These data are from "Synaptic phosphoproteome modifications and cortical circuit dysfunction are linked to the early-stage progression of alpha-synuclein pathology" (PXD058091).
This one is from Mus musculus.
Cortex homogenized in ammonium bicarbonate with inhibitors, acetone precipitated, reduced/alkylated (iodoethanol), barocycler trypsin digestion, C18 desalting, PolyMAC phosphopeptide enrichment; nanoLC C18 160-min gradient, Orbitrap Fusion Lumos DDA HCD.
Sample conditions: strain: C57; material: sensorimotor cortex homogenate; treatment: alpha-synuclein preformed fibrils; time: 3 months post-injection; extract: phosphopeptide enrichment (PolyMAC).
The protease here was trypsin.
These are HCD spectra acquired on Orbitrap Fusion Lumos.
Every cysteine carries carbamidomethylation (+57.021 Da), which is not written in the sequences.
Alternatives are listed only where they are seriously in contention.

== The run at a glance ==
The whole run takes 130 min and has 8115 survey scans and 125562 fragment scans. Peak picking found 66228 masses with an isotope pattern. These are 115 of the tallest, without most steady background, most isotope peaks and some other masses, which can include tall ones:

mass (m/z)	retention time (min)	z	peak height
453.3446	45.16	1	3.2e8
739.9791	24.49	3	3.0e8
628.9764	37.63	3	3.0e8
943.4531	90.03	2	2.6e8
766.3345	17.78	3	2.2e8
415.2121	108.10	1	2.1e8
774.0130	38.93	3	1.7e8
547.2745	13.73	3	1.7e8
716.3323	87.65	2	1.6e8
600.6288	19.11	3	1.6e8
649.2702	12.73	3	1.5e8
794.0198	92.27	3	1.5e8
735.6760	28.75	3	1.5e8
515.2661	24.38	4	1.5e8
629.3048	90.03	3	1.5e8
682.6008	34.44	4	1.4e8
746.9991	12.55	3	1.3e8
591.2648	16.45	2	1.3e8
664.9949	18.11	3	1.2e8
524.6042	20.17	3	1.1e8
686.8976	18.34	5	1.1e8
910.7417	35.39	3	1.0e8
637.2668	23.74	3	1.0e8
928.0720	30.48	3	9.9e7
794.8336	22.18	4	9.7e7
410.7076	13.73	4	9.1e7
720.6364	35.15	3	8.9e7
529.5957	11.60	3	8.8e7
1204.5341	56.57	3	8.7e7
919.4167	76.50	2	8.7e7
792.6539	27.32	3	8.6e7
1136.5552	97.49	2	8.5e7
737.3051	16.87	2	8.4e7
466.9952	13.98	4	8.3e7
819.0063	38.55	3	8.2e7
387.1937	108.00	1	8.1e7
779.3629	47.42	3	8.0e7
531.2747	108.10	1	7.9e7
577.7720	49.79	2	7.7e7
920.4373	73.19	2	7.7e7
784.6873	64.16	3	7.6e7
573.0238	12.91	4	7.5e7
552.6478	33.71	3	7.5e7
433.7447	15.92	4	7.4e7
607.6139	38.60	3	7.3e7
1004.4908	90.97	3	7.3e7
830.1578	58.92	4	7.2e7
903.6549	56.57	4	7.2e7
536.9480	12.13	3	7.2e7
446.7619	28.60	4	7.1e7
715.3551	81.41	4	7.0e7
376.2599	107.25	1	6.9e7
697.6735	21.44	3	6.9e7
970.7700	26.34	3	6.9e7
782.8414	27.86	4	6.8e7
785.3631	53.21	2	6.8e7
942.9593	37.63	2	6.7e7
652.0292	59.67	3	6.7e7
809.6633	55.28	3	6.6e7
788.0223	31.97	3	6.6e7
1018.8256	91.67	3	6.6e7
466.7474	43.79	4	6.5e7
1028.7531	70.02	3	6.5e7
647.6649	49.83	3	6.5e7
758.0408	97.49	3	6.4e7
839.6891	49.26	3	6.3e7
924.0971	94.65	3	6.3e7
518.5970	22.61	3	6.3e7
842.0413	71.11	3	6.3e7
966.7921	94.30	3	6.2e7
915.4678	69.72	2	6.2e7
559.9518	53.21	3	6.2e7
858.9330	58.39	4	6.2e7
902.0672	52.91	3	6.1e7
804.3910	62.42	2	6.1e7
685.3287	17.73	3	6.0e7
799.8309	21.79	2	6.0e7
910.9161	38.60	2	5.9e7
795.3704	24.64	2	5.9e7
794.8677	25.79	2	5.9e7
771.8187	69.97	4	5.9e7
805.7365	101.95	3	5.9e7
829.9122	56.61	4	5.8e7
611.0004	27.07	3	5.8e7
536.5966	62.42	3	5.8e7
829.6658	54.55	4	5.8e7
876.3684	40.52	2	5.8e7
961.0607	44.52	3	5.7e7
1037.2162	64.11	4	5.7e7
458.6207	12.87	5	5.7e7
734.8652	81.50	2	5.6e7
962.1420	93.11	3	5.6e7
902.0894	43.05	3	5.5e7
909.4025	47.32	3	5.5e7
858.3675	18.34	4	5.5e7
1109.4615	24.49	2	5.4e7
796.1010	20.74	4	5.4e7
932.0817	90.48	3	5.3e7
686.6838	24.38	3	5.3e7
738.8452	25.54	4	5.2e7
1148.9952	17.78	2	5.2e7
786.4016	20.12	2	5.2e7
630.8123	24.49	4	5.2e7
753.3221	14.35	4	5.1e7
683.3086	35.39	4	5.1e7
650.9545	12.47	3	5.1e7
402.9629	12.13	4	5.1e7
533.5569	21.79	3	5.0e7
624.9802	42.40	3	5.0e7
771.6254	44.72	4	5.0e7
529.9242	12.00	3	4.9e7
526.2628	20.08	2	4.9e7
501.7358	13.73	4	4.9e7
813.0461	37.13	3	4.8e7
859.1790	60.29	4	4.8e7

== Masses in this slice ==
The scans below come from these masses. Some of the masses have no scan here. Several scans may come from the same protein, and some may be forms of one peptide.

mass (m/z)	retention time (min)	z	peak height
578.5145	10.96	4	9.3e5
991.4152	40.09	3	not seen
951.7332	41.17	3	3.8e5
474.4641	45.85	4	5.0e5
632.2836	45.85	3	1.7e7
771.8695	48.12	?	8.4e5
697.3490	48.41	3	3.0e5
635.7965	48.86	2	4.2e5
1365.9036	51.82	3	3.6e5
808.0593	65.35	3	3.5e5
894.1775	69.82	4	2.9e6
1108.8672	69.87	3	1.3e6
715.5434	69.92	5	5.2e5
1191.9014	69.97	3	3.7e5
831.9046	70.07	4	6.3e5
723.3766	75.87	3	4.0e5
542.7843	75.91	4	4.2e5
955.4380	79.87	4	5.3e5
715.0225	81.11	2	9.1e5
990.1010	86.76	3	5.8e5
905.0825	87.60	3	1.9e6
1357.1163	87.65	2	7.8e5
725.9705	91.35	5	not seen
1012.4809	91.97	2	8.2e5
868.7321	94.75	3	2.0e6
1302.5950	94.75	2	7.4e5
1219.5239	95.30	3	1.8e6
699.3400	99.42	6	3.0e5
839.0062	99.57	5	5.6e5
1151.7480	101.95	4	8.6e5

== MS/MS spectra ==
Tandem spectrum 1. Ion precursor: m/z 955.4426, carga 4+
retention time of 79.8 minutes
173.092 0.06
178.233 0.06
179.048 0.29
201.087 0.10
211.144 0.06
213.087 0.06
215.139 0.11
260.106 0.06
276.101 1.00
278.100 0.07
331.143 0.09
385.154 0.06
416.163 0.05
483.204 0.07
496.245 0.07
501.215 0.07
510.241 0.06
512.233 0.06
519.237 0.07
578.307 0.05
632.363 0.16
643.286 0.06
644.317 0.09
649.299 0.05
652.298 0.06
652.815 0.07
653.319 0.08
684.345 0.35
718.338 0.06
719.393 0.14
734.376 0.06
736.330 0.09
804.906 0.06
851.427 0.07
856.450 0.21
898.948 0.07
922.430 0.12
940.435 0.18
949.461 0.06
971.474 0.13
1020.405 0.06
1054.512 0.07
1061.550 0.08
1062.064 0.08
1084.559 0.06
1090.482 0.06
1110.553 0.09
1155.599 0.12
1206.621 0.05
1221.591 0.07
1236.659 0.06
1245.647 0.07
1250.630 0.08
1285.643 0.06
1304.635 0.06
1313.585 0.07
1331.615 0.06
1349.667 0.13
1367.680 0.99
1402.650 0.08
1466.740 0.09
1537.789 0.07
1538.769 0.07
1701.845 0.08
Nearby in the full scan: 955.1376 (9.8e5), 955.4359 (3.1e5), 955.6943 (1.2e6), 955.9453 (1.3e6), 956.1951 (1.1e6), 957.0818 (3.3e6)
Annotation: 1367.680 y13; 684.345 y13++; 856.450 y8; 940.435 b9-H3PO4; 632.363 y6; 719.393 y7; 971.474 y9; 1349.667 y13-H2O; 1155.599 y11; 215.139 a2; 1466.740 y14; 331.143 GMAA internal; 653.319 b13-H3PO4++ isotope; 519.237 b10-H3PO4++; 652.815 b13-H3PO4++; 898.948 y18++; 1313.585 b12-H2O; 1537.789 y15; 173.092 TA internal; 1084.559 y10; 213.087 PD internal; 718.338 b14-H3PO4++; 512.233 PDALD internal; 1304.635 b13-H3PO4; 1020.405 b9-H2O; 385.154 b3-H2O; 949.461 y19++; 260.106 GMA internal; 804.906 y16++; 578.307 y11++
Match: ELCSGPARS[Phospho]PPVAMETASTGMAAVPDALDHSPSSTLK [0.70]; else ELCS[Phospho]GPARSPPVAMETASTGMAAVPDALDHSPSSTLK [0.20]
The doubt is over which residue is modified.

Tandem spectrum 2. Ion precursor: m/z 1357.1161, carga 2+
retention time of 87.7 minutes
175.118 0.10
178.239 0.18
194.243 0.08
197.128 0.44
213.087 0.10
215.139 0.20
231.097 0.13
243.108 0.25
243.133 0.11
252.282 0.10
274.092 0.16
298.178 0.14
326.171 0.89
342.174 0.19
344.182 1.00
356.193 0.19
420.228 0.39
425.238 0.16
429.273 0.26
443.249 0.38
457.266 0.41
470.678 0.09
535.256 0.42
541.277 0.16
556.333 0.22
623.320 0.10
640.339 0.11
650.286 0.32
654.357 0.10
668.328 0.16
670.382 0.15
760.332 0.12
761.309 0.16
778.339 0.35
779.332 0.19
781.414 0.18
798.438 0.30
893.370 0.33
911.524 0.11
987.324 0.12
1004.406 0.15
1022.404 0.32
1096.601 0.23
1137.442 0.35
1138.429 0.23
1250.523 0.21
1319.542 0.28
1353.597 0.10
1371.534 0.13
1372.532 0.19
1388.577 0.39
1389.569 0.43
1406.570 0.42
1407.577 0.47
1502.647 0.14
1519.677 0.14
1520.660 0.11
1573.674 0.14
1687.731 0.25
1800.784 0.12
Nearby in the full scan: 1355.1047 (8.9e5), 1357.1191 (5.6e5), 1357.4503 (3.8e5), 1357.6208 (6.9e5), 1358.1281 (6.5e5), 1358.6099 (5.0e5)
Annotation: 344.182 b3; 326.171 b3-H2O; 1407.577 y12-H3PO4 isotope; 197.128 b2-H2O; 535.256 y4; 1406.570 y12-H3PO4; 457.266 b4; 420.228 y3; 443.249 TEIV internal; 778.339 y6; 1137.442 y9; 893.370 y7; 650.286 y5; 1022.404 y8; 798.438 b7; 1319.542 y11-H3PO4; 429.273 a4; 243.108 NQ internal; 1096.601 b10; 556.333 b5; 1250.523 y10; 215.139 b2; 356.193 NQL internal; 781.414 b7-NH3; 761.309 y6-NH3; 1004.406 y8-H2O; 670.382 b6; 1519.677 y13-H3PO4; 231.097 TE internal; 760.332 y6-H2O; 911.524 b8; 243.133 EI internal; 213.087 TE-H2O internal
Match: ITEIVNQLNALSS[Phospho]LDEDQDDCIK [0.90]; else ITEIVNQLNALS[Phospho]SLDEDQDDCIK [0.10]
The doubt is over which residue is modified.

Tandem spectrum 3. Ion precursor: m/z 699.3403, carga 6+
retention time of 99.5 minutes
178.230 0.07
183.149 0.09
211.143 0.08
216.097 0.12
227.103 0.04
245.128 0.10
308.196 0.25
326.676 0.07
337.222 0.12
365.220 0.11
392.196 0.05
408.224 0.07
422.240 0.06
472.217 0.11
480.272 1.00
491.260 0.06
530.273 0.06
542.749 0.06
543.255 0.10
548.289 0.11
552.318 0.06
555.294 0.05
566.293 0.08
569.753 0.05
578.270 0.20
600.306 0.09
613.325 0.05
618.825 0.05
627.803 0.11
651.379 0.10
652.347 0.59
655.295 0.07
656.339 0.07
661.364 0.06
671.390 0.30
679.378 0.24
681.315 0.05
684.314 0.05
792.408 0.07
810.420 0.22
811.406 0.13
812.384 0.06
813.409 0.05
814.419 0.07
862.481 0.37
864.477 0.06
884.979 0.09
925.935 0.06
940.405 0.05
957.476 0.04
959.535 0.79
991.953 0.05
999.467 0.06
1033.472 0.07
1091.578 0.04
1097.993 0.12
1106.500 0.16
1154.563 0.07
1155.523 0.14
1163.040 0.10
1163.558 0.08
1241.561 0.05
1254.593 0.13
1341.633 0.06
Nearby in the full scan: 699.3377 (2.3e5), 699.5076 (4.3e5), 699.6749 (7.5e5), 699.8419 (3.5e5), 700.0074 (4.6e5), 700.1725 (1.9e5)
Annotation: 480.272 y8++; 959.535 y8; 652.347 y5; 862.481 y7; 308.196 PPL internal; 578.270 b10++; 1106.500 b21-H3PO4++; 1155.523 b10; 1254.593 b11; 216.097 b2; 365.220 IPGP internal; 627.803 b11++; 472.217 b4; 1163.040 b22-H3PO4++; 245.128 PF internal; 884.979 y17++; 600.306 b5; 183.149 IP-CO internal; 211.143 IP internal; 326.676 y5++; 655.295 PEEEAV internal; 408.224 y3; 542.749 b9++; 422.240 PGPLG internal; 552.318 PPLPF internal; 1341.633 b12; 392.196 PFF internal; 555.294 y4; 569.753 b10-NH3++; 227.103 PE internal
Match: SQQQKPEEEAVSSSQS[Phospho]PTATEIPGPLGSGLMPPLPFFNK [0.55]; else SQQQKPEEEAVSSS[Phospho]QSPTATEIPGPLGSGLMPPLPFFNK [0.15]; else SQQQKPEEEAVSS[Phospho]SQSPTATEIPGPLGSGLMPPLPFFNK [0.10]
The doubt is over which residue is modified.

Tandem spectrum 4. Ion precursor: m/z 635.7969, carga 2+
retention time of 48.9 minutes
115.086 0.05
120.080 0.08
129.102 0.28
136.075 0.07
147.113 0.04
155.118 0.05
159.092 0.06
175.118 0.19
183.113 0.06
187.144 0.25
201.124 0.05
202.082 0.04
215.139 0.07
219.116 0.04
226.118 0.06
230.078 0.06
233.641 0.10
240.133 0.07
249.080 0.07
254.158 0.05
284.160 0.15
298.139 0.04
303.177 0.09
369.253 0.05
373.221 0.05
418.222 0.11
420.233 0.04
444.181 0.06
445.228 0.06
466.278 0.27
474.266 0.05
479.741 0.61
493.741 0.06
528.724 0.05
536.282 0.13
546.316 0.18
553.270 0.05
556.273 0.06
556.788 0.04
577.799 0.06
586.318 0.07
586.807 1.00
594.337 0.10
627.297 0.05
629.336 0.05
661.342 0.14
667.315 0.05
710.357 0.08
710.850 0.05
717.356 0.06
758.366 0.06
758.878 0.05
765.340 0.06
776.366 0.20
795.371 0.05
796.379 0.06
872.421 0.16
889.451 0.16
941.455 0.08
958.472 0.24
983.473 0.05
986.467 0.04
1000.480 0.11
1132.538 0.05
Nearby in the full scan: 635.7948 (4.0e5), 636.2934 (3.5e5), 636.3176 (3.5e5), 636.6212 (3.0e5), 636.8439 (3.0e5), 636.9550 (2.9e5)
Annotation: 586.807 precursor-H3PO4++; 479.741 y8-H3PO4++; 187.144 a2; 958.472 y8-H3PO4; 776.366 y6; 175.118 y1; 546.316 y4; 872.421 y7-NH3; 889.451 y7; 284.160 b3-H3PO4; 661.342 y5; 536.282 y9-H3PO4++; 418.222 y3; 215.139 b2; 758.366 y6-H2O; 445.228 y7++; 159.092 W immonium; 528.724 y8++; 627.297 b6-H3PO4
Match: TLS[Phospho]LDDKGWR [0.99]

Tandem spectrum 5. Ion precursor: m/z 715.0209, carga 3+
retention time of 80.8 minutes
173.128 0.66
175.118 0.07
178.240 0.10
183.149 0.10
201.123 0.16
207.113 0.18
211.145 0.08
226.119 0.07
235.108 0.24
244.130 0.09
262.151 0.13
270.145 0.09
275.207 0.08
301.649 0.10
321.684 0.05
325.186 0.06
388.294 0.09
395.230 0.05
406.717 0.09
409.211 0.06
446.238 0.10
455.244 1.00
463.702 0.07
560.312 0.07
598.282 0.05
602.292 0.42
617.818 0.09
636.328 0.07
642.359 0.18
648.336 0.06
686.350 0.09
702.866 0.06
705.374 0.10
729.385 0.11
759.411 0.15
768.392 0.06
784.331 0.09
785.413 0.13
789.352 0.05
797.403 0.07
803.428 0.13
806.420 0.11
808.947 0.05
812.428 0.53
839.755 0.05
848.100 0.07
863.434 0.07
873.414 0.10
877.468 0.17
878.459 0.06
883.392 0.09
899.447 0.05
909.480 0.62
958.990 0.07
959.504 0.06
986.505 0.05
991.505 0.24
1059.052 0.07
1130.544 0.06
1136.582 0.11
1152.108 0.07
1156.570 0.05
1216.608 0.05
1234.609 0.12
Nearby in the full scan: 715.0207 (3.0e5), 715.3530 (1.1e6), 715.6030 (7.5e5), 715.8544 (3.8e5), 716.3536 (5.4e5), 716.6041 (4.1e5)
Annotation: 455.244 y8++; 173.128 TV-CO internal; 909.480 y8; 812.428 y7; 602.292 y5; 235.108 b2; 207.113 a2; 201.123 TV internal; 262.151 y2; 301.649 y5++; 446.238 y8-H2O++; 183.149 PL-CO internal; 406.717 y7++; 211.145 PL internal; 175.118 y1; 648.336 PPLPNE internal; 325.186 LPN internal; 395.230 PPTV internal
Match: AYVPLES[Phospho]PPTVPPLPNESR [0.85]; else AYVPLESPPT[Phospho]VPPLPNESR [0.05]
The doubt is over which residue is modified.

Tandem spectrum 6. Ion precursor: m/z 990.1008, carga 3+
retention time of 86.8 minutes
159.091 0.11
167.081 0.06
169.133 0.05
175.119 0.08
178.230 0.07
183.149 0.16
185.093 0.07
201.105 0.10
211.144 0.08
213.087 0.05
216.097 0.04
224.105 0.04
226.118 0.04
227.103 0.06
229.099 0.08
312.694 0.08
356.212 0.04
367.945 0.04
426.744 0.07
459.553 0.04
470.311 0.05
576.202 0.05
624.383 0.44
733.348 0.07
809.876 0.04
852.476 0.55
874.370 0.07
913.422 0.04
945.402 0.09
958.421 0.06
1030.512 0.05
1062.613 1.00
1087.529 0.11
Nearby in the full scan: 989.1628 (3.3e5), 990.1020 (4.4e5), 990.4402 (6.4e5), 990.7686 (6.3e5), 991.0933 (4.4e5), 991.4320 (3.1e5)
Annotation: 1062.613 y10; 852.476 y8; 624.383 y6; 183.149 PL-CO internal; 159.091 W immonium; 201.105 PM-CO internal; 229.099 PM internal; 211.144 PL internal; 175.119 y1; 312.694 y6++; 426.744 y8++; 470.311 y4
Match: GSWDS[Phospho]QQDGSGYESDGAVPLPMPGPVVR [0.15]; else GS[Phospho]WDSQQDGSGYESDGAVPLPMPGPVVR [0.15]; else GSWDSQQDGSGYES[Phospho]DGAVPLPMPGPVVR [0.10]; else GSWDSQQDGSGY[Phospho]ESDGAVPLPMPGPVVR [0.10]
The doubt is over which residue is modified.

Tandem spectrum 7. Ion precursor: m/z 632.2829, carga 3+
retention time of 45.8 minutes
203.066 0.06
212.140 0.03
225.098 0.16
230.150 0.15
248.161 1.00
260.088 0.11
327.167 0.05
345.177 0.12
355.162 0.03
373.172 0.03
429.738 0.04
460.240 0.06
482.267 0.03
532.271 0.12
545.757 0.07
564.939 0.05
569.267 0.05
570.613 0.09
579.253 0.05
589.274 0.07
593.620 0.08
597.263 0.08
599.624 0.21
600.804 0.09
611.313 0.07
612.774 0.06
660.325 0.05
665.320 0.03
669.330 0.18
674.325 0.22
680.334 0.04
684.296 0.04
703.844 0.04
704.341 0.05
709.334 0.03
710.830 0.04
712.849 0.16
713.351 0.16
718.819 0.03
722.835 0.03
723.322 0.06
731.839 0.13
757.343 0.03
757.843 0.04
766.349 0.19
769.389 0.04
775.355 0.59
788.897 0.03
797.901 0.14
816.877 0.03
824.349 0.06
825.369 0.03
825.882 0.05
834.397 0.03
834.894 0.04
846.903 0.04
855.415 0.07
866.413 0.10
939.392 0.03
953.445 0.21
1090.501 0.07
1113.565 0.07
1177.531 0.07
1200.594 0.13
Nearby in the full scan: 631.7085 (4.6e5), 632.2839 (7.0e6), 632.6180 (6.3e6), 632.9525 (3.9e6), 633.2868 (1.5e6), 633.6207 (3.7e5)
Annotation: 248.161 y2; 775.355 b14-H3PO4++; 599.624 precursor-H3PO4+++; 669.330 y11-H2O++; 225.098 HS internal; 713.351 y12-H3PO4++ isotope; 712.849 y12-H3PO4++; 230.150 y2-H2O; 797.901 y14-H3PO4++; 1200.594 y10-H2O; 345.177 y3-H2O; 260.088 b3; 600.804 y10-H2O++; 855.415 y15-H3PO4++; 1113.565 y9-H2O; 460.240 y4; 824.349 b14++; 203.066 b2; 612.774 b11-H3PO4++; 579.253 b6-H3PO4; 825.882 b15-H3PO4++; 429.738 y7++; 769.389 y13-H3PO4++; 373.172 b4; 355.162 b4-H2O; 939.392 b9-H3PO4
Match: SN[Deamidated]GLS[Phospho]HSWSERIPDTK [0.90]

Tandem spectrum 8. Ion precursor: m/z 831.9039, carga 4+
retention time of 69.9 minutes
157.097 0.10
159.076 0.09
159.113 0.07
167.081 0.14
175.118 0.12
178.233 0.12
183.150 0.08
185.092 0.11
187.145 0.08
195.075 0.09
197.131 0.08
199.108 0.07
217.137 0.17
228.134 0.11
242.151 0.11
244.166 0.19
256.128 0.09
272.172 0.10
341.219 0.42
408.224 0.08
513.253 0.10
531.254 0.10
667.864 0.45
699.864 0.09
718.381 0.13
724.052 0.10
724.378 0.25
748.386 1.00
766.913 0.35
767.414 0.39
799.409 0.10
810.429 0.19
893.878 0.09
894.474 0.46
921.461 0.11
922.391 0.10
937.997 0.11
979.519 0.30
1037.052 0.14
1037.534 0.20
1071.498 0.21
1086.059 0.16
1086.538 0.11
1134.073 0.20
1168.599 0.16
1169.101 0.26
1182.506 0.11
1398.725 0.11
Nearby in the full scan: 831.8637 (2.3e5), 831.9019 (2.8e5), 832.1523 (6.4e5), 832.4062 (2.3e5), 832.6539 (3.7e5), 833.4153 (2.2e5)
Annotation: 894.474 y17++; 667.864 y12++; 767.414 y14++ isotope; 766.913 y14++; 979.519 y19-H2O++; 1169.101 y23-H3PO4++ isotope; 810.429 y15++; 217.137 a2; 1168.599 y23-H3PO4++; 1037.052 y20++; 718.381 y13++; 175.118 y1; 937.997 y18++; 724.052 y21+++; 272.172 y2; 256.128 SPA internal; 408.224 PPVN internal
Match: MLSVQCATPS[Phospho]PPTSPASPTPPVNPLSSDRPR [0.70]; else MLSVQCAT[Phospho]PSPPTSPASPTPPVNPLSSDRPR [0.05]
The doubt is over which residue is modified.

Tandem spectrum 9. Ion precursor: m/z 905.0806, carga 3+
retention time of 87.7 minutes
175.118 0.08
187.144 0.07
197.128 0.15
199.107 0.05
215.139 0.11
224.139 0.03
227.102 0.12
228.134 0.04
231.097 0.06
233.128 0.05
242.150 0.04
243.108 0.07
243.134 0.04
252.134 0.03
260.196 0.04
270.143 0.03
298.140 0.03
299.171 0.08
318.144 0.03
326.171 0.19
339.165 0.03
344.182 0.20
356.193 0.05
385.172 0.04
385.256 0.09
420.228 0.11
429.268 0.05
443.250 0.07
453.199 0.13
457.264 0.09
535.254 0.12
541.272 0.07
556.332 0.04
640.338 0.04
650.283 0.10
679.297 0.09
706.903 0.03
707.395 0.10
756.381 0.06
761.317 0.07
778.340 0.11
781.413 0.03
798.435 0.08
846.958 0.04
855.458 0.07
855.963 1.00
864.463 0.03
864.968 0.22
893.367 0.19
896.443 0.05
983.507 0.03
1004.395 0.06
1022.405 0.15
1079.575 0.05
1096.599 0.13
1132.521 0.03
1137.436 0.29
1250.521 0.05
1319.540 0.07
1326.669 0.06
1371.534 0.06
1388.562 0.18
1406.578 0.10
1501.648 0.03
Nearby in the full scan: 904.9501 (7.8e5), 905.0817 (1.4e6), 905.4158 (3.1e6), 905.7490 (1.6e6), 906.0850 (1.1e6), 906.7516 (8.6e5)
Same neutral mass as scan 2, at another charge and at about the same time. Shared peaks include scan 2's y3, y4, y5, y6, y7, y8, y9 and y10.
Annotation: 1137.436 y9; 344.182 b3; 893.367 y7; 326.171 b3-H2O; 1022.405 y8; 197.128 b2-H2O; 1096.599 b10; 535.254 y4; 420.228 y3; 778.340 y6; 215.139 b2; 1406.578 y12-H3PO4; 650.283 y5; 457.264 b4; 798.435 b7; 299.171 LNA internal; 243.108 NQ internal; 443.250 TEIV internal; 761.317 y6-NH3; 187.144 a2; 1319.540 y11-H3PO4; 231.097 TE internal; 1004.395 y8-H2O; 356.193 NQL internal; 429.268 a4; 1079.575 b10-NH3; 1250.521 y10; 556.332 b5; 242.150 QL internal; 243.134 EI internal; 228.134 LN internal; 260.196 y2; 781.413 b7-NH3
Match: ITEIVNQLNALSS[Phospho]LDEDQDDCIK [0.75]; else ITEIVNQLNALS[Phospho]SLDEDQDDCIK [0.25]
The doubt is over which residue is modified.

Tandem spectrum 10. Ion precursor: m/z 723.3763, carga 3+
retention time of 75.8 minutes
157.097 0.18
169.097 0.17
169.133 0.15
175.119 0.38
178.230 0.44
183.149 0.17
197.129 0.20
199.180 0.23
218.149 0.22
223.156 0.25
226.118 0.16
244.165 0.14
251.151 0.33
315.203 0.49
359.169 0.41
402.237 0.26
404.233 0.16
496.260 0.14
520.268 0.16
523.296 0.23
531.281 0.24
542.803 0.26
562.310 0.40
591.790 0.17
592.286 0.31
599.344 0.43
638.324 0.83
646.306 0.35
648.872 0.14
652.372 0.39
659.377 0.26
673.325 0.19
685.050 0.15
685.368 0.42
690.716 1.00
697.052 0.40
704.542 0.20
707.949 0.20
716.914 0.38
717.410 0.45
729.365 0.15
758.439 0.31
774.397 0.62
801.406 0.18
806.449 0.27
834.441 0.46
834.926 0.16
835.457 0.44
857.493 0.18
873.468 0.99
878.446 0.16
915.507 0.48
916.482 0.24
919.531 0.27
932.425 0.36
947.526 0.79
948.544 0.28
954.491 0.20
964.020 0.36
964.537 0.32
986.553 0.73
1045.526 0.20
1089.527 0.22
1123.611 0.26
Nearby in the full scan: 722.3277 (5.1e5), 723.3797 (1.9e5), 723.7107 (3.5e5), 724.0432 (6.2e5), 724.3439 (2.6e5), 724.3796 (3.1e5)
Annotation: 690.716 precursor-H3PO4+++; 873.468 y8; 638.324 b6-H3PO4; 947.526 b9-H3PO4; 986.553 y9; 774.397 y7; 315.203 y3; 834.441 b8-H3PO4; 717.410 y13++ isotope; 599.344 b11-H3PO4++; 359.169 b3; 562.310 y10++; 716.914 y13++; 932.425 b8; 646.306 y6; 251.151 LH internal; 659.377 y12-H2O++; 1123.611 y10; 542.803 b10-H3PO4++; 402.237 y4; 223.156 LH-CO internal; 531.281 y5; 218.149 y2; 197.129 PV internal; 591.790 b10++; 169.097 PA internal; 169.133 PV-CO internal; 648.872 b12-H3PO4++
Match: DSRPLS[Phospho]PVLHLVKDESPAK [0.98]

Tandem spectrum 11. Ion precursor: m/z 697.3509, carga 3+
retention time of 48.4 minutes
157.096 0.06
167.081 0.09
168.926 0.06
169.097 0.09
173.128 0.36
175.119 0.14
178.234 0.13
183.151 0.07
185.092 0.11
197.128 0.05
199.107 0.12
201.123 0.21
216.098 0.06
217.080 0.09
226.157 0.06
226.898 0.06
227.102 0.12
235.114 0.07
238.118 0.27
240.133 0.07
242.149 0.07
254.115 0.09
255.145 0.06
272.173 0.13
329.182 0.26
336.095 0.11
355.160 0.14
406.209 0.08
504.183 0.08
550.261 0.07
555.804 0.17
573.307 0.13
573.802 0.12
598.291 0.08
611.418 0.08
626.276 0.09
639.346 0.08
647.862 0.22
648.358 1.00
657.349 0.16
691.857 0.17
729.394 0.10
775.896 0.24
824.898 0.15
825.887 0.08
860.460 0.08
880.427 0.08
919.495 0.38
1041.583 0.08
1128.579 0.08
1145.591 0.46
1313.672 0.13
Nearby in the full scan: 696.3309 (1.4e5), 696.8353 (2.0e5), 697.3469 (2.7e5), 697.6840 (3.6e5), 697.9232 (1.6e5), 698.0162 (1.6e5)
Annotation: 1145.591 y10; 919.495 y8; 173.128 a2; 329.182 b3; 775.896 y15-H3PO4++; 201.123 b2; 691.857 y13-H3PO4++; 657.349 y12++; 824.898 y15++; 1313.672 y12; 573.307 y10++; 336.095 PAS[Phospho] internal; 504.183 PAS[Phospho]PA internal; 1128.579 y10-NH3
Match: SLQLPAS[Phospho]PAPEPSTRPAYK [0.90]

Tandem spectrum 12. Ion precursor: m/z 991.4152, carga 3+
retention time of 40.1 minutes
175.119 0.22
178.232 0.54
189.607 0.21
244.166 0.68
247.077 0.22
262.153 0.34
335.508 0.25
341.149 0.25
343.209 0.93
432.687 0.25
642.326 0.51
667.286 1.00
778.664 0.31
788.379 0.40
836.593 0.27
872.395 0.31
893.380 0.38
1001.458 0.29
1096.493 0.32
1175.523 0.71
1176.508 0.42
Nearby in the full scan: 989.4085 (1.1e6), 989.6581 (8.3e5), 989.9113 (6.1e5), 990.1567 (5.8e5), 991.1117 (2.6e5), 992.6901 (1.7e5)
Annotation: 343.209 y3; 1175.523 y11; 642.326 y6; 1176.508 b12; 872.395 y8; 1001.458 y9; 341.149 b4-H2O; 175.119 y1
Match: AASETESLDQGSEPS[Phospho]QVSSETEPSDPAR via the M+1 peak [0.35]; else AASETESLDQGS[Phospho]EPSQVSSETEPSDPAR via the M+1 peak [0.15]; else AASETES[Phospho]LDQGSEPSQVSSETEPSDPAR via the M+1 peak [0.15]; else AAS[Phospho]ETESLDQGSEPSQVSSETEPSDPAR via the M+1 peak [0.10]
The doubt is over which residue is modified.

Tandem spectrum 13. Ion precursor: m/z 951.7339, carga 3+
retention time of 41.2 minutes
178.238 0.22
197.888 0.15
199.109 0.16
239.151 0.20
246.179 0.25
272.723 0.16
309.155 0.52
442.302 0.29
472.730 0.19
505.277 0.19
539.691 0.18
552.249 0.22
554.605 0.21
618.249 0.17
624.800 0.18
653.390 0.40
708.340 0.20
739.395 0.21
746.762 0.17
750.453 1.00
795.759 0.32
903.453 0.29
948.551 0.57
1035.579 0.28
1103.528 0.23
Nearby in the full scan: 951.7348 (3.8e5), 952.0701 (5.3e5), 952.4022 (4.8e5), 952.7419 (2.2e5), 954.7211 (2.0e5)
Annotation: 750.453 y7; 948.551 y9; 309.155 PPN internal; 653.390 y6; 442.302 y4; 1035.579 y10; 246.179 y2; 239.151 b2-H2O; 505.277 PPNPV internal; 199.109 PT internal
Match: QKS[Phospho]NSQCDS[Phospho]HDEEISPTPPNPVVK [0.25]; else QKSNS[Phospho]QCDS[Phospho]HDEEISPTPPNPVVK [0.25]; else QKS[Phospho]NS[Phospho]QCDSHDEEISPTPPNPVVK [0.20]; else QKS[Phospho]NSQCDSHDEEIS[Phospho]PTPPNPVVK [0.05]
The doubt is over which residue is modified.

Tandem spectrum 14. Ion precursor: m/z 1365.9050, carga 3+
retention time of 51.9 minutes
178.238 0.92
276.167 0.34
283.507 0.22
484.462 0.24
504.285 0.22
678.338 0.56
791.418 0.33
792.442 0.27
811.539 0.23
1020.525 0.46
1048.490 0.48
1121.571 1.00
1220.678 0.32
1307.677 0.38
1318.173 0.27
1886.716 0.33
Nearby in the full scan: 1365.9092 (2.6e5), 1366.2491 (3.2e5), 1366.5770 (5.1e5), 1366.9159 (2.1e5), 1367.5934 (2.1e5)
Annotation: 1121.571 y10; 678.338 y6; 1048.490 b10; 1020.525 y9; 1307.677 y12; 276.167 y2; 791.418 y7; 504.285 y4
Match: TESVSEASTRPEGES[Phospho]DPEGADSSCNESVTTQLSSVETR [0.20]; else TESVSEASTRPEGESDPEGADS[Phospho]SCNESVTTQLSSVETR [0.15]; else TESVSEASTRPEGESDPEGADSS[Phospho]CNESVTTQLSSVETR [0.15]
The doubt is over which residue is modified.

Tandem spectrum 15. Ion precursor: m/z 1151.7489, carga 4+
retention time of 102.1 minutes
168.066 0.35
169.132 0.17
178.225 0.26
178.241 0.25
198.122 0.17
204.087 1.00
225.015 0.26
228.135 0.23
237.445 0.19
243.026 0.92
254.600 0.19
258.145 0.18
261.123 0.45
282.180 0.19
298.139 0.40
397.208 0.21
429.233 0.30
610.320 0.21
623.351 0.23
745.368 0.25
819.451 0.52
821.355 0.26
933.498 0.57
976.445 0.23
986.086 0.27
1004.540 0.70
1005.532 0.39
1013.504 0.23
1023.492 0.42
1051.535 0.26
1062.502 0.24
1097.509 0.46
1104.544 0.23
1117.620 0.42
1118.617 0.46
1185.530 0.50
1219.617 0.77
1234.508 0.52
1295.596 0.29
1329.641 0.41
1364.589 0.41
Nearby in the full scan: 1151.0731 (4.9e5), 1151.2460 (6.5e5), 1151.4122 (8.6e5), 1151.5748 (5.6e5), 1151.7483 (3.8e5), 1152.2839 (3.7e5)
Annotation: none
Match: no reliable match

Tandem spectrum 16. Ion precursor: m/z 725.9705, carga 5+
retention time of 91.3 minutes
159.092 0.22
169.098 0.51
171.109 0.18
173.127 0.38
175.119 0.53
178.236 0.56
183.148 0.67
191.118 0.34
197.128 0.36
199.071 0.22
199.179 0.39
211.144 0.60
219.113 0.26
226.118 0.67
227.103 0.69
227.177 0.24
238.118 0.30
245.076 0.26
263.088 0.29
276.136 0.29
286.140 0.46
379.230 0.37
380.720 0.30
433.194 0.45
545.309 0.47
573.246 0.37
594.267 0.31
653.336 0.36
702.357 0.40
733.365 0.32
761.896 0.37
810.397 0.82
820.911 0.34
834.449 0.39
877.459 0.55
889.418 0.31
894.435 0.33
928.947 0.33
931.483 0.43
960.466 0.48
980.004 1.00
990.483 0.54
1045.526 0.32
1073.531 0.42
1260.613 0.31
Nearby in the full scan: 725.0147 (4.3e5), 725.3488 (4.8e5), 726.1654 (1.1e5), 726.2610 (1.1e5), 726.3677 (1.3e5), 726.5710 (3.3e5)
Annotation: 810.397 b16++; 183.148 a2; 211.144 b2; 286.140 LGD internal; 433.194 y4; 1073.531 b22++; 379.230 b4; 894.435 b18++; 928.947 b19-H2O++; 1045.526 y10; 263.088 y2; 245.076 y2-H2O
Match: LPPAPCIRPGGS[Phospho]PPAAPASASLPQPILSNQGILGDE [0.55]

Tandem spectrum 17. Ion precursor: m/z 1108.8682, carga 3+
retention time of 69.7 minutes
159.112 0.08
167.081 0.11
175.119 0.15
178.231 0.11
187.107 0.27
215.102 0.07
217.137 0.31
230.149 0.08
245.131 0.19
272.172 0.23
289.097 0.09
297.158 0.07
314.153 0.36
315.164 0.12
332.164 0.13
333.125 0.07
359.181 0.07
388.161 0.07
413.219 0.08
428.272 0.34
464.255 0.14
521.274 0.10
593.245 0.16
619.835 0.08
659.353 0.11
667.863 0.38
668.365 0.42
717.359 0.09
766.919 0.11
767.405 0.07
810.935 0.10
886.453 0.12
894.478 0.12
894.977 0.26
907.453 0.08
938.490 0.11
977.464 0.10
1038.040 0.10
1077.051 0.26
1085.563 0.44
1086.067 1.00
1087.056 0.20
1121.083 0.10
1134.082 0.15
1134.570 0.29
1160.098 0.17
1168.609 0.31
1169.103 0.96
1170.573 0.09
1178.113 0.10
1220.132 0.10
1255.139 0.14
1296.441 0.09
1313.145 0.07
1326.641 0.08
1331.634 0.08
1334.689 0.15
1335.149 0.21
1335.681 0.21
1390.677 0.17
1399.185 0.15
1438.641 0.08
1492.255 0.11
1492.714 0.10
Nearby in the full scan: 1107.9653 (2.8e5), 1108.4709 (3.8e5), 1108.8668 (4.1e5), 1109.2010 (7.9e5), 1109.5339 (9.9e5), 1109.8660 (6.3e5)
Annotation: 1086.067 y21++ isotope; 1085.563 y21++; 668.365 y12++ isotope; 667.863 y12++; 314.153 b3-H2O; 428.272 y3; 217.137 a2; 1168.609 y23-H3PO4++; 1077.051 y21-NH3++; 894.977 y17++ isotope; 272.172 y2; 245.131 b2; 175.119 y1; 464.255 y8++; 332.164 b3; 894.478 y17++; 315.164 SVQ internal; 766.919 y14++; 659.353 y12-NH3++; 521.274 y9++; 717.359 y6; 413.219 b4-H2O; 297.158 SVQ-H2O internal; 333.125 CAT internal; 359.181 y6++
Match: MLSVQCATPS[Phospho]PPTSPASPTPPVNPLSSDRPR [0.80]; else MLSVQCAT[Phospho]PSPPTSPASPTPPVNPLSSDRPR [0.05]
The doubt is over which residue is modified.

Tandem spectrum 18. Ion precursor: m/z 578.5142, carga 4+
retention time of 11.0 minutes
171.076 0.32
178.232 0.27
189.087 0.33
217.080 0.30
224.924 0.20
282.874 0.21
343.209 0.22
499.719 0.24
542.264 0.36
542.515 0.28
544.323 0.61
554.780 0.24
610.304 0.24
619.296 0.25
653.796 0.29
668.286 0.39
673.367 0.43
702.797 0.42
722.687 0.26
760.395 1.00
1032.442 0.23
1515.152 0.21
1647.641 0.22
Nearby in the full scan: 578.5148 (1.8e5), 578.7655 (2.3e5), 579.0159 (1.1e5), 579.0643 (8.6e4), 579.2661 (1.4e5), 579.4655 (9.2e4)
Annotation: 760.395 y7; 544.323 y5; 673.367 y6; 702.797 b13-H2O++; 668.286 b12++; 189.087 a2; 217.080 b2; 653.796 y13++; 619.296 b12-H3PO4++; 554.780 b11-H3PO4++
Match: SESHRKS[Phospho]LGSGESESESRPGK [0.40]; else SES[Phospho]HRKSLGSGESESESRPGK [0.40]; else S[Phospho]ESHRKSLGSGESESESRPGK [0.05]
The doubt is over which residue is modified.

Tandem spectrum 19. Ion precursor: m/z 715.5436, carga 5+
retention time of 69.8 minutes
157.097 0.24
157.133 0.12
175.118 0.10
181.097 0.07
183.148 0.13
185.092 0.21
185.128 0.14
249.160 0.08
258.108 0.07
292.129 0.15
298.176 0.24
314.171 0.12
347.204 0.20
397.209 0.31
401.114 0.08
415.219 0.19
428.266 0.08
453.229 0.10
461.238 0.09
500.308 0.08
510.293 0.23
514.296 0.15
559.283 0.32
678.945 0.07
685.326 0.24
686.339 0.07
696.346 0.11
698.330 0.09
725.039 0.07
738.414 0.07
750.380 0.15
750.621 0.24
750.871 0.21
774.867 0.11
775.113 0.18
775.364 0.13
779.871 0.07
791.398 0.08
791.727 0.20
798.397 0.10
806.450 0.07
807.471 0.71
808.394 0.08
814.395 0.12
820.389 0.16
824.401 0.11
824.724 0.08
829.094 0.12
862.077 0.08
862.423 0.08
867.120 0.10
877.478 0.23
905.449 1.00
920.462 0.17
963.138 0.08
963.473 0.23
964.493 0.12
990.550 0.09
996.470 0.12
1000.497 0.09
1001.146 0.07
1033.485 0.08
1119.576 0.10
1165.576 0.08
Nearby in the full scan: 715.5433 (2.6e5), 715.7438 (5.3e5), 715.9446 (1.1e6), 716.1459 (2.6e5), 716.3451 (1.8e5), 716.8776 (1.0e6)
Annotation: 559.283 y5; 685.326 y7-H3PO4; 157.097 a2; 298.176 b3; 185.092 b2; 347.204 y3; 314.171 LAE internal; 175.118 y1; 461.238 b4; 258.108 AEG internal
Match: SPLYQECLLAEAEGRPLREPGSSHLGS[Phospho]PDTAR [0.90]

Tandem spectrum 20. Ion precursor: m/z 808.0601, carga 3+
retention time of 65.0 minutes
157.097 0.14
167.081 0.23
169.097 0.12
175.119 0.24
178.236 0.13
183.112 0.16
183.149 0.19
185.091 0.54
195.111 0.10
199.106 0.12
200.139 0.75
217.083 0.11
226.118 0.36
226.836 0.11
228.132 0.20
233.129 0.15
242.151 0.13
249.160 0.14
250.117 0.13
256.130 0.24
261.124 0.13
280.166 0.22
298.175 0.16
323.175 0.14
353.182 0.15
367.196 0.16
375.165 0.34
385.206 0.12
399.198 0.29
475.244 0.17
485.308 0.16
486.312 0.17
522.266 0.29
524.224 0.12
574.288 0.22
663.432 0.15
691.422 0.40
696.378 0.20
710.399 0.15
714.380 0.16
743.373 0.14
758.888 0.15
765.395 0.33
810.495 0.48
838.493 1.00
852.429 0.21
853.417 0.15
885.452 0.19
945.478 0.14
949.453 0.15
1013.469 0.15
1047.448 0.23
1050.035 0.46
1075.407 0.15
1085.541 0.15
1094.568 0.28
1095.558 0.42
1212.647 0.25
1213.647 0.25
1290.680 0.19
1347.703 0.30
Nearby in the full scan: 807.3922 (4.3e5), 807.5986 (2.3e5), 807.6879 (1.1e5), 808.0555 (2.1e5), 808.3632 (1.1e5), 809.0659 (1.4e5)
Annotation: 838.493 b8; 810.495 a8; 691.422 b7; 226.118 PAG internal; 375.165 PYN internal; 765.395 y7-H3PO4; 399.198 y3; 1212.647 b11; 1213.647 b11 isotope; 1047.448 y9; 280.166 PTV-H2O internal; 475.244 y9-H3PO4++; 298.175 PTV internal; 663.432 a7; 242.151 AGL internal; 524.224 y9++
Match: RPVPAGLFPYNYPSS[Phospho]PTVHDK [0.70]; else RPVPAGLFPYNYPSSPT[Phospho]VHDK [0.10]; else RPVPAGLFPYNYPS[Phospho]SPTVHDK [0.05]
The doubt is over which residue is modified.

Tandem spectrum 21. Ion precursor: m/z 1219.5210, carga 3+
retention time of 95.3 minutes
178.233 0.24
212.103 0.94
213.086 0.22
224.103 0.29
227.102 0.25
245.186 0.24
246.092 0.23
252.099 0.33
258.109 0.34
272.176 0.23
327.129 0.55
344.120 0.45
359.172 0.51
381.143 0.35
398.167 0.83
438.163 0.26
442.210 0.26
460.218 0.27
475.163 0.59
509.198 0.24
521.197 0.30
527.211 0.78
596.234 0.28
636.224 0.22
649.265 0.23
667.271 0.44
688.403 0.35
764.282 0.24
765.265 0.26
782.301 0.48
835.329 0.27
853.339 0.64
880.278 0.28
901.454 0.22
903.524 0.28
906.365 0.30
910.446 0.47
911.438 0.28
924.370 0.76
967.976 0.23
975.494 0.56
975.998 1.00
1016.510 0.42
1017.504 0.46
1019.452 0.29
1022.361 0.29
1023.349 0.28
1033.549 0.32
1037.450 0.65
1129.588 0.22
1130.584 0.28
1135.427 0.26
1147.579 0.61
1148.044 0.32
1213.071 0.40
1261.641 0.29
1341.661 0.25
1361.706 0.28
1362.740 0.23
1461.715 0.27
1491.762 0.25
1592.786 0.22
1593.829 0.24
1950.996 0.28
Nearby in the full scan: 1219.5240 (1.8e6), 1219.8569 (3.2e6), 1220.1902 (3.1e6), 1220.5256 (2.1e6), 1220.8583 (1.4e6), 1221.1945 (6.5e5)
Annotation: 975.998 y16++ isotope; 398.167 b5-H3PO4; 527.211 b6-H3PO4; 1147.579 y9; 975.494 y16++; 327.129 b4-H3PO4; 359.172 IMN internal; 344.120 NND internal; 688.403 y5; 258.109 b3; 1022.361 b11-H3PO4; 880.278 b9-H3PO4; 1361.706 y11; 1130.584 y9-NH3; 903.524 y7; 460.218 PNFT internal; 1135.427 b12-H3PO4; 245.186 y2; 1129.588 y9-H2O
Match: GAES[Phospho]AES[Phospho]ADAAIMNNDPNFTETIDESKKEWLI [0.90]

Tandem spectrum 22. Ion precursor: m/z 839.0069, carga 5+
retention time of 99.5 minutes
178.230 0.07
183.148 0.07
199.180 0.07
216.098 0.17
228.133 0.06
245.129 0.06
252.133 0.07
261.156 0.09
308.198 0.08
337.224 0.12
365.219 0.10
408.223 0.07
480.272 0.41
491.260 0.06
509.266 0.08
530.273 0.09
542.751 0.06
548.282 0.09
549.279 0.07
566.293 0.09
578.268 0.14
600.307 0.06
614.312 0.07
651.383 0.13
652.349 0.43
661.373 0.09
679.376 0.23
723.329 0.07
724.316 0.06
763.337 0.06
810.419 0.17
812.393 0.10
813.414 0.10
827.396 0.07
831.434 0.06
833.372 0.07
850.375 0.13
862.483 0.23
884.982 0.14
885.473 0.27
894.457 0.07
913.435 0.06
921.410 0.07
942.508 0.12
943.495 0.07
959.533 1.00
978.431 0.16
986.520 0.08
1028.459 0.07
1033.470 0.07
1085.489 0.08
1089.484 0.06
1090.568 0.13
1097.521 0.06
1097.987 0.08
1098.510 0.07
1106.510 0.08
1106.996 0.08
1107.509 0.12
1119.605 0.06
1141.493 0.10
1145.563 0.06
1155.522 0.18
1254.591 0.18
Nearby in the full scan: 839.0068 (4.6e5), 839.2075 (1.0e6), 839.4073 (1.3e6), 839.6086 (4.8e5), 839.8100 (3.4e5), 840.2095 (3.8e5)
Annotation: 959.533 y8; 652.349 y5; 480.272 y8++; 862.483 y7; 1155.522 b10; 1254.591 b11; 216.098 b2; 884.982 y17++; 578.268 b10++; 1090.568 y9; 942.508 y8-NH3; 365.219 IPGP internal; 261.156 y2; 1106.510 b21-H3PO4++; 308.198 PPL internal; 252.133 PGP internal; 408.223 y3; 600.307 b5; 245.129 PF internal; 542.751 b9++
Match: SQQQKPEEEAVSSSQS[Phospho]PTATEIPGPLGSGLMPPLPFFNK [0.50]; else SQQQKPEEEAVSS[Phospho]SQSPTATEIPGPLGSGLMPPLPFFNK [0.15]; else SQQQKPEEEAVSSS[Phospho]QSPTATEIPGPLGSGLMPPLPFFNK [0.15]; else SQQQKPEEEAVS[Phospho]SSQSPTATEIPGPLGSGLMPPLPFFNK [0.05]
The doubt is over which residue is modified.

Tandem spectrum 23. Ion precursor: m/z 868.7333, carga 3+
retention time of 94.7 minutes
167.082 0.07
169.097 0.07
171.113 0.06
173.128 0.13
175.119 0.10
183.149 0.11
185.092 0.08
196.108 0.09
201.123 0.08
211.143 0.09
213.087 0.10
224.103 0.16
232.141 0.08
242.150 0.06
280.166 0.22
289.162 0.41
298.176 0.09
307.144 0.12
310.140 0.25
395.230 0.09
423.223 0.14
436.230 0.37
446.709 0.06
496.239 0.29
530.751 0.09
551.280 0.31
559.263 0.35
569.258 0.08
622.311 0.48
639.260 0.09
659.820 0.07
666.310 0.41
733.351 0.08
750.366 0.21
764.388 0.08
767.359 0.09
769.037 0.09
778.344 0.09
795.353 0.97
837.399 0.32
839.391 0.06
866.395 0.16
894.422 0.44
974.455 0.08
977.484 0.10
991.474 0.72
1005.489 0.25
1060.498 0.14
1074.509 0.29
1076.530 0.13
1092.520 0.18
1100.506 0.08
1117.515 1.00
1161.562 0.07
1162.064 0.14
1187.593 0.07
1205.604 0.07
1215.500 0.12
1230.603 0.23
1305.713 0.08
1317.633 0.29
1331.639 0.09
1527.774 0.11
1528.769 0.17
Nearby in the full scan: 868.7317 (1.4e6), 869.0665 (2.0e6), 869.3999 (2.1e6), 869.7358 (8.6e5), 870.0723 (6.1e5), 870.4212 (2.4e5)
Annotation: 1117.515 y11-H3PO4; 991.474 y9; 622.311 y5; 894.422 y8; 666.310 PPDLQD internal; 289.162 y3; 436.230 y4; 559.263 y11-H3PO4++; 837.399 y7; 551.280 PPDLQ internal; 1317.633 y13-H3PO4; 496.239 y9++; 310.140 PPD internal; 1230.603 y12-H3PO4; 280.166 PLS-H2O internal; 750.366 y6; 1528.769 y15-H3PO4 isotope; 423.223 PPDL internal; 1060.498 y10-H3PO4; 1162.064 y22-H3PO4++ isotope; 173.128 LS-CO internal; 1215.500 y11; 1527.774 y15-H3PO4; 183.149 PL-CO internal; 175.119 y1; 213.087 PD internal; 530.751 y10-H3PO4++; 211.143 PL internal; 298.176 PLS internal; 201.123 LS internal; 764.388 y15-H3PO4++; 974.455 y9-NH3; 569.258 PDLQD internal; 185.092 b2; 232.141 y2; 169.097 AP internal; 1161.562 y22-H3PO4++; 167.082 b2-H2O; 171.113 LG internal; 242.150 LQ internal
Match: [Acetyl]-AAPPDLQDEPLSLGS[Phospho]PGSQWFGGR [0.99]

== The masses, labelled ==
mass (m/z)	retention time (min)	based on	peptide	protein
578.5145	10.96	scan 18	SESHRKS[Phospho]LGSGESESESRPGK (site uncertain)	Rgs14
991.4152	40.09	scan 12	AASETESLDQGSEPS[Phospho]QVSSETEPSDPAR via the M+1 peak (only a guess)	Hecw2, if the peptide is right
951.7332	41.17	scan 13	QKS[Phospho]NSQCDS[Phospho]HDEEISPTPPNPVVK (only a guess)	Prkar1b, if the peptide is right
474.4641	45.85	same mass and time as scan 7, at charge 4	SN[Deamidated]GLS[Phospho]HSWSERIPDTK	Adam22
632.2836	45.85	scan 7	SN[Deamidated]GLS[Phospho]HSWSERIPDTK	Adam22
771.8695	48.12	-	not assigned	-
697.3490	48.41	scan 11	SLQLPAS[Phospho]PAPEPSTRPAYK	Plekha6
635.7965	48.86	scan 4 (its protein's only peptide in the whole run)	TLS[Phospho]LDDKGWR	Inpp5e (rests on one peptide)
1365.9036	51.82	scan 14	TESVSEASTRPEGES[Phospho]DPEGADSSCNESVTTQLSSVETR (only a guess)	Hecw2, if the peptide is right
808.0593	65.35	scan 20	RPVPAGLFPYNYPSS[Phospho]PTVHDK (site uncertain)	Plekha6
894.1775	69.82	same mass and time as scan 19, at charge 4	SPLYQECLLAEAEGRPLREPGSSHLGS[Phospho]PDTAR	Rgs14
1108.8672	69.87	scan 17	MLSVQCATPS[Phospho]PPTSPASPTPPVNPLSSDRPR (site uncertain)	Plekha6
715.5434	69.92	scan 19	SPLYQECLLAEAEGRPLREPGSSHLGS[Phospho]PDTAR	Rgs14
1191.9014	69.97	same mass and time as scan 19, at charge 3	SPLYQECLLAEAEGRPLREPGSSHLGS[Phospho]PDTAR	Rgs14
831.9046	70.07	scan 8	MLSVQCATPS[Phospho]PPTSPASPTPPVNPLSSDRPR (uncertain)	Plekha6, if the peptide is right
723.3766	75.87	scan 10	DSRPLS[Phospho]PVLHLVKDESPAK	Sec24b
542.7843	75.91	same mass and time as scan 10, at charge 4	DSRPLS[Phospho]PVLHLVKDESPAK	Sec24b
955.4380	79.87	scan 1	ELCSGPARS[Phospho]PPVAMETASTGMAAVPDALDHSPSSTLK (site uncertain)	Rtn1
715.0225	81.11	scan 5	AYVPLES[Phospho]PPTVPPLPNESR (site uncertain)	Plekha6
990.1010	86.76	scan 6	GSWDS[Phospho]QQDGSGYESDGAVPLPMPGPVVR (only a guess)	Arhgap39, if the peptide is right
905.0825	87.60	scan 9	ITEIVNQLNALSS[Phospho]LDEDQDDCIK (site uncertain)	Ehbp1
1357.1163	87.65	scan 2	ITEIVNQLNALSS[Phospho]LDEDQDDCIK (site uncertain)	Ehbp1
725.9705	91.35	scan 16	LPPAPCIRPGGS[Phospho]PPAAPASASLPQPILSNQGILGDE (uncertain)	a variant or close relative of Nisch, if the peptide is right
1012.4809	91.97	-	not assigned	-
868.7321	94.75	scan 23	[Acetyl]-AAPPDLQDEPLSLGS[Phospho]PGSQWFGGR	Rtn1
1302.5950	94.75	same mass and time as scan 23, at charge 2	[Acetyl]-AAPPDLQDEPLSLGS[Phospho]PGSQWFGGR	Rtn1
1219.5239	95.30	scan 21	GAES[Phospho]AES[Phospho]ADAAIMNNDPNFTETIDESKKEWLI	Cntnap2
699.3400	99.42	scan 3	SQQQKPEEEAVSSSQS[Phospho]PTATEIPGPLGSGLMPPLPFFNK (uncertain)	Rtn1, if the peptide is right
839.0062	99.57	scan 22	SQQQKPEEEAVSSSQS[Phospho]PTATEIPGPLGSGLMPPLPFFNK (only a guess)	Rtn1, if the peptide is right
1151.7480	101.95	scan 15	not assigned	-

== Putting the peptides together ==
- Scans 1 and 23: 2 peptides of Reticulon-1 (Rtn1, Q8K0T0). These scans cover residues 2-25 and 62-98 of its 780 residues. Scans 3 and 22 may belong here too.
- Scans 5, 11, 17 and 20: 4 peptides of Pleckstrin homology domain-containing family A member 6 (Plekha6, Q7TQG1). These scans cover residues 516-536, 810-828, 967-985 and 1133-1163 of its 1173 residues. Scan 8 may belong here too.
- Scans 18 and 19: 2 peptides of Regulator of G-protein signaling 14 (Rgs14, P97492). These scans cover residues 177-208 and 283-303 of its 547 residues.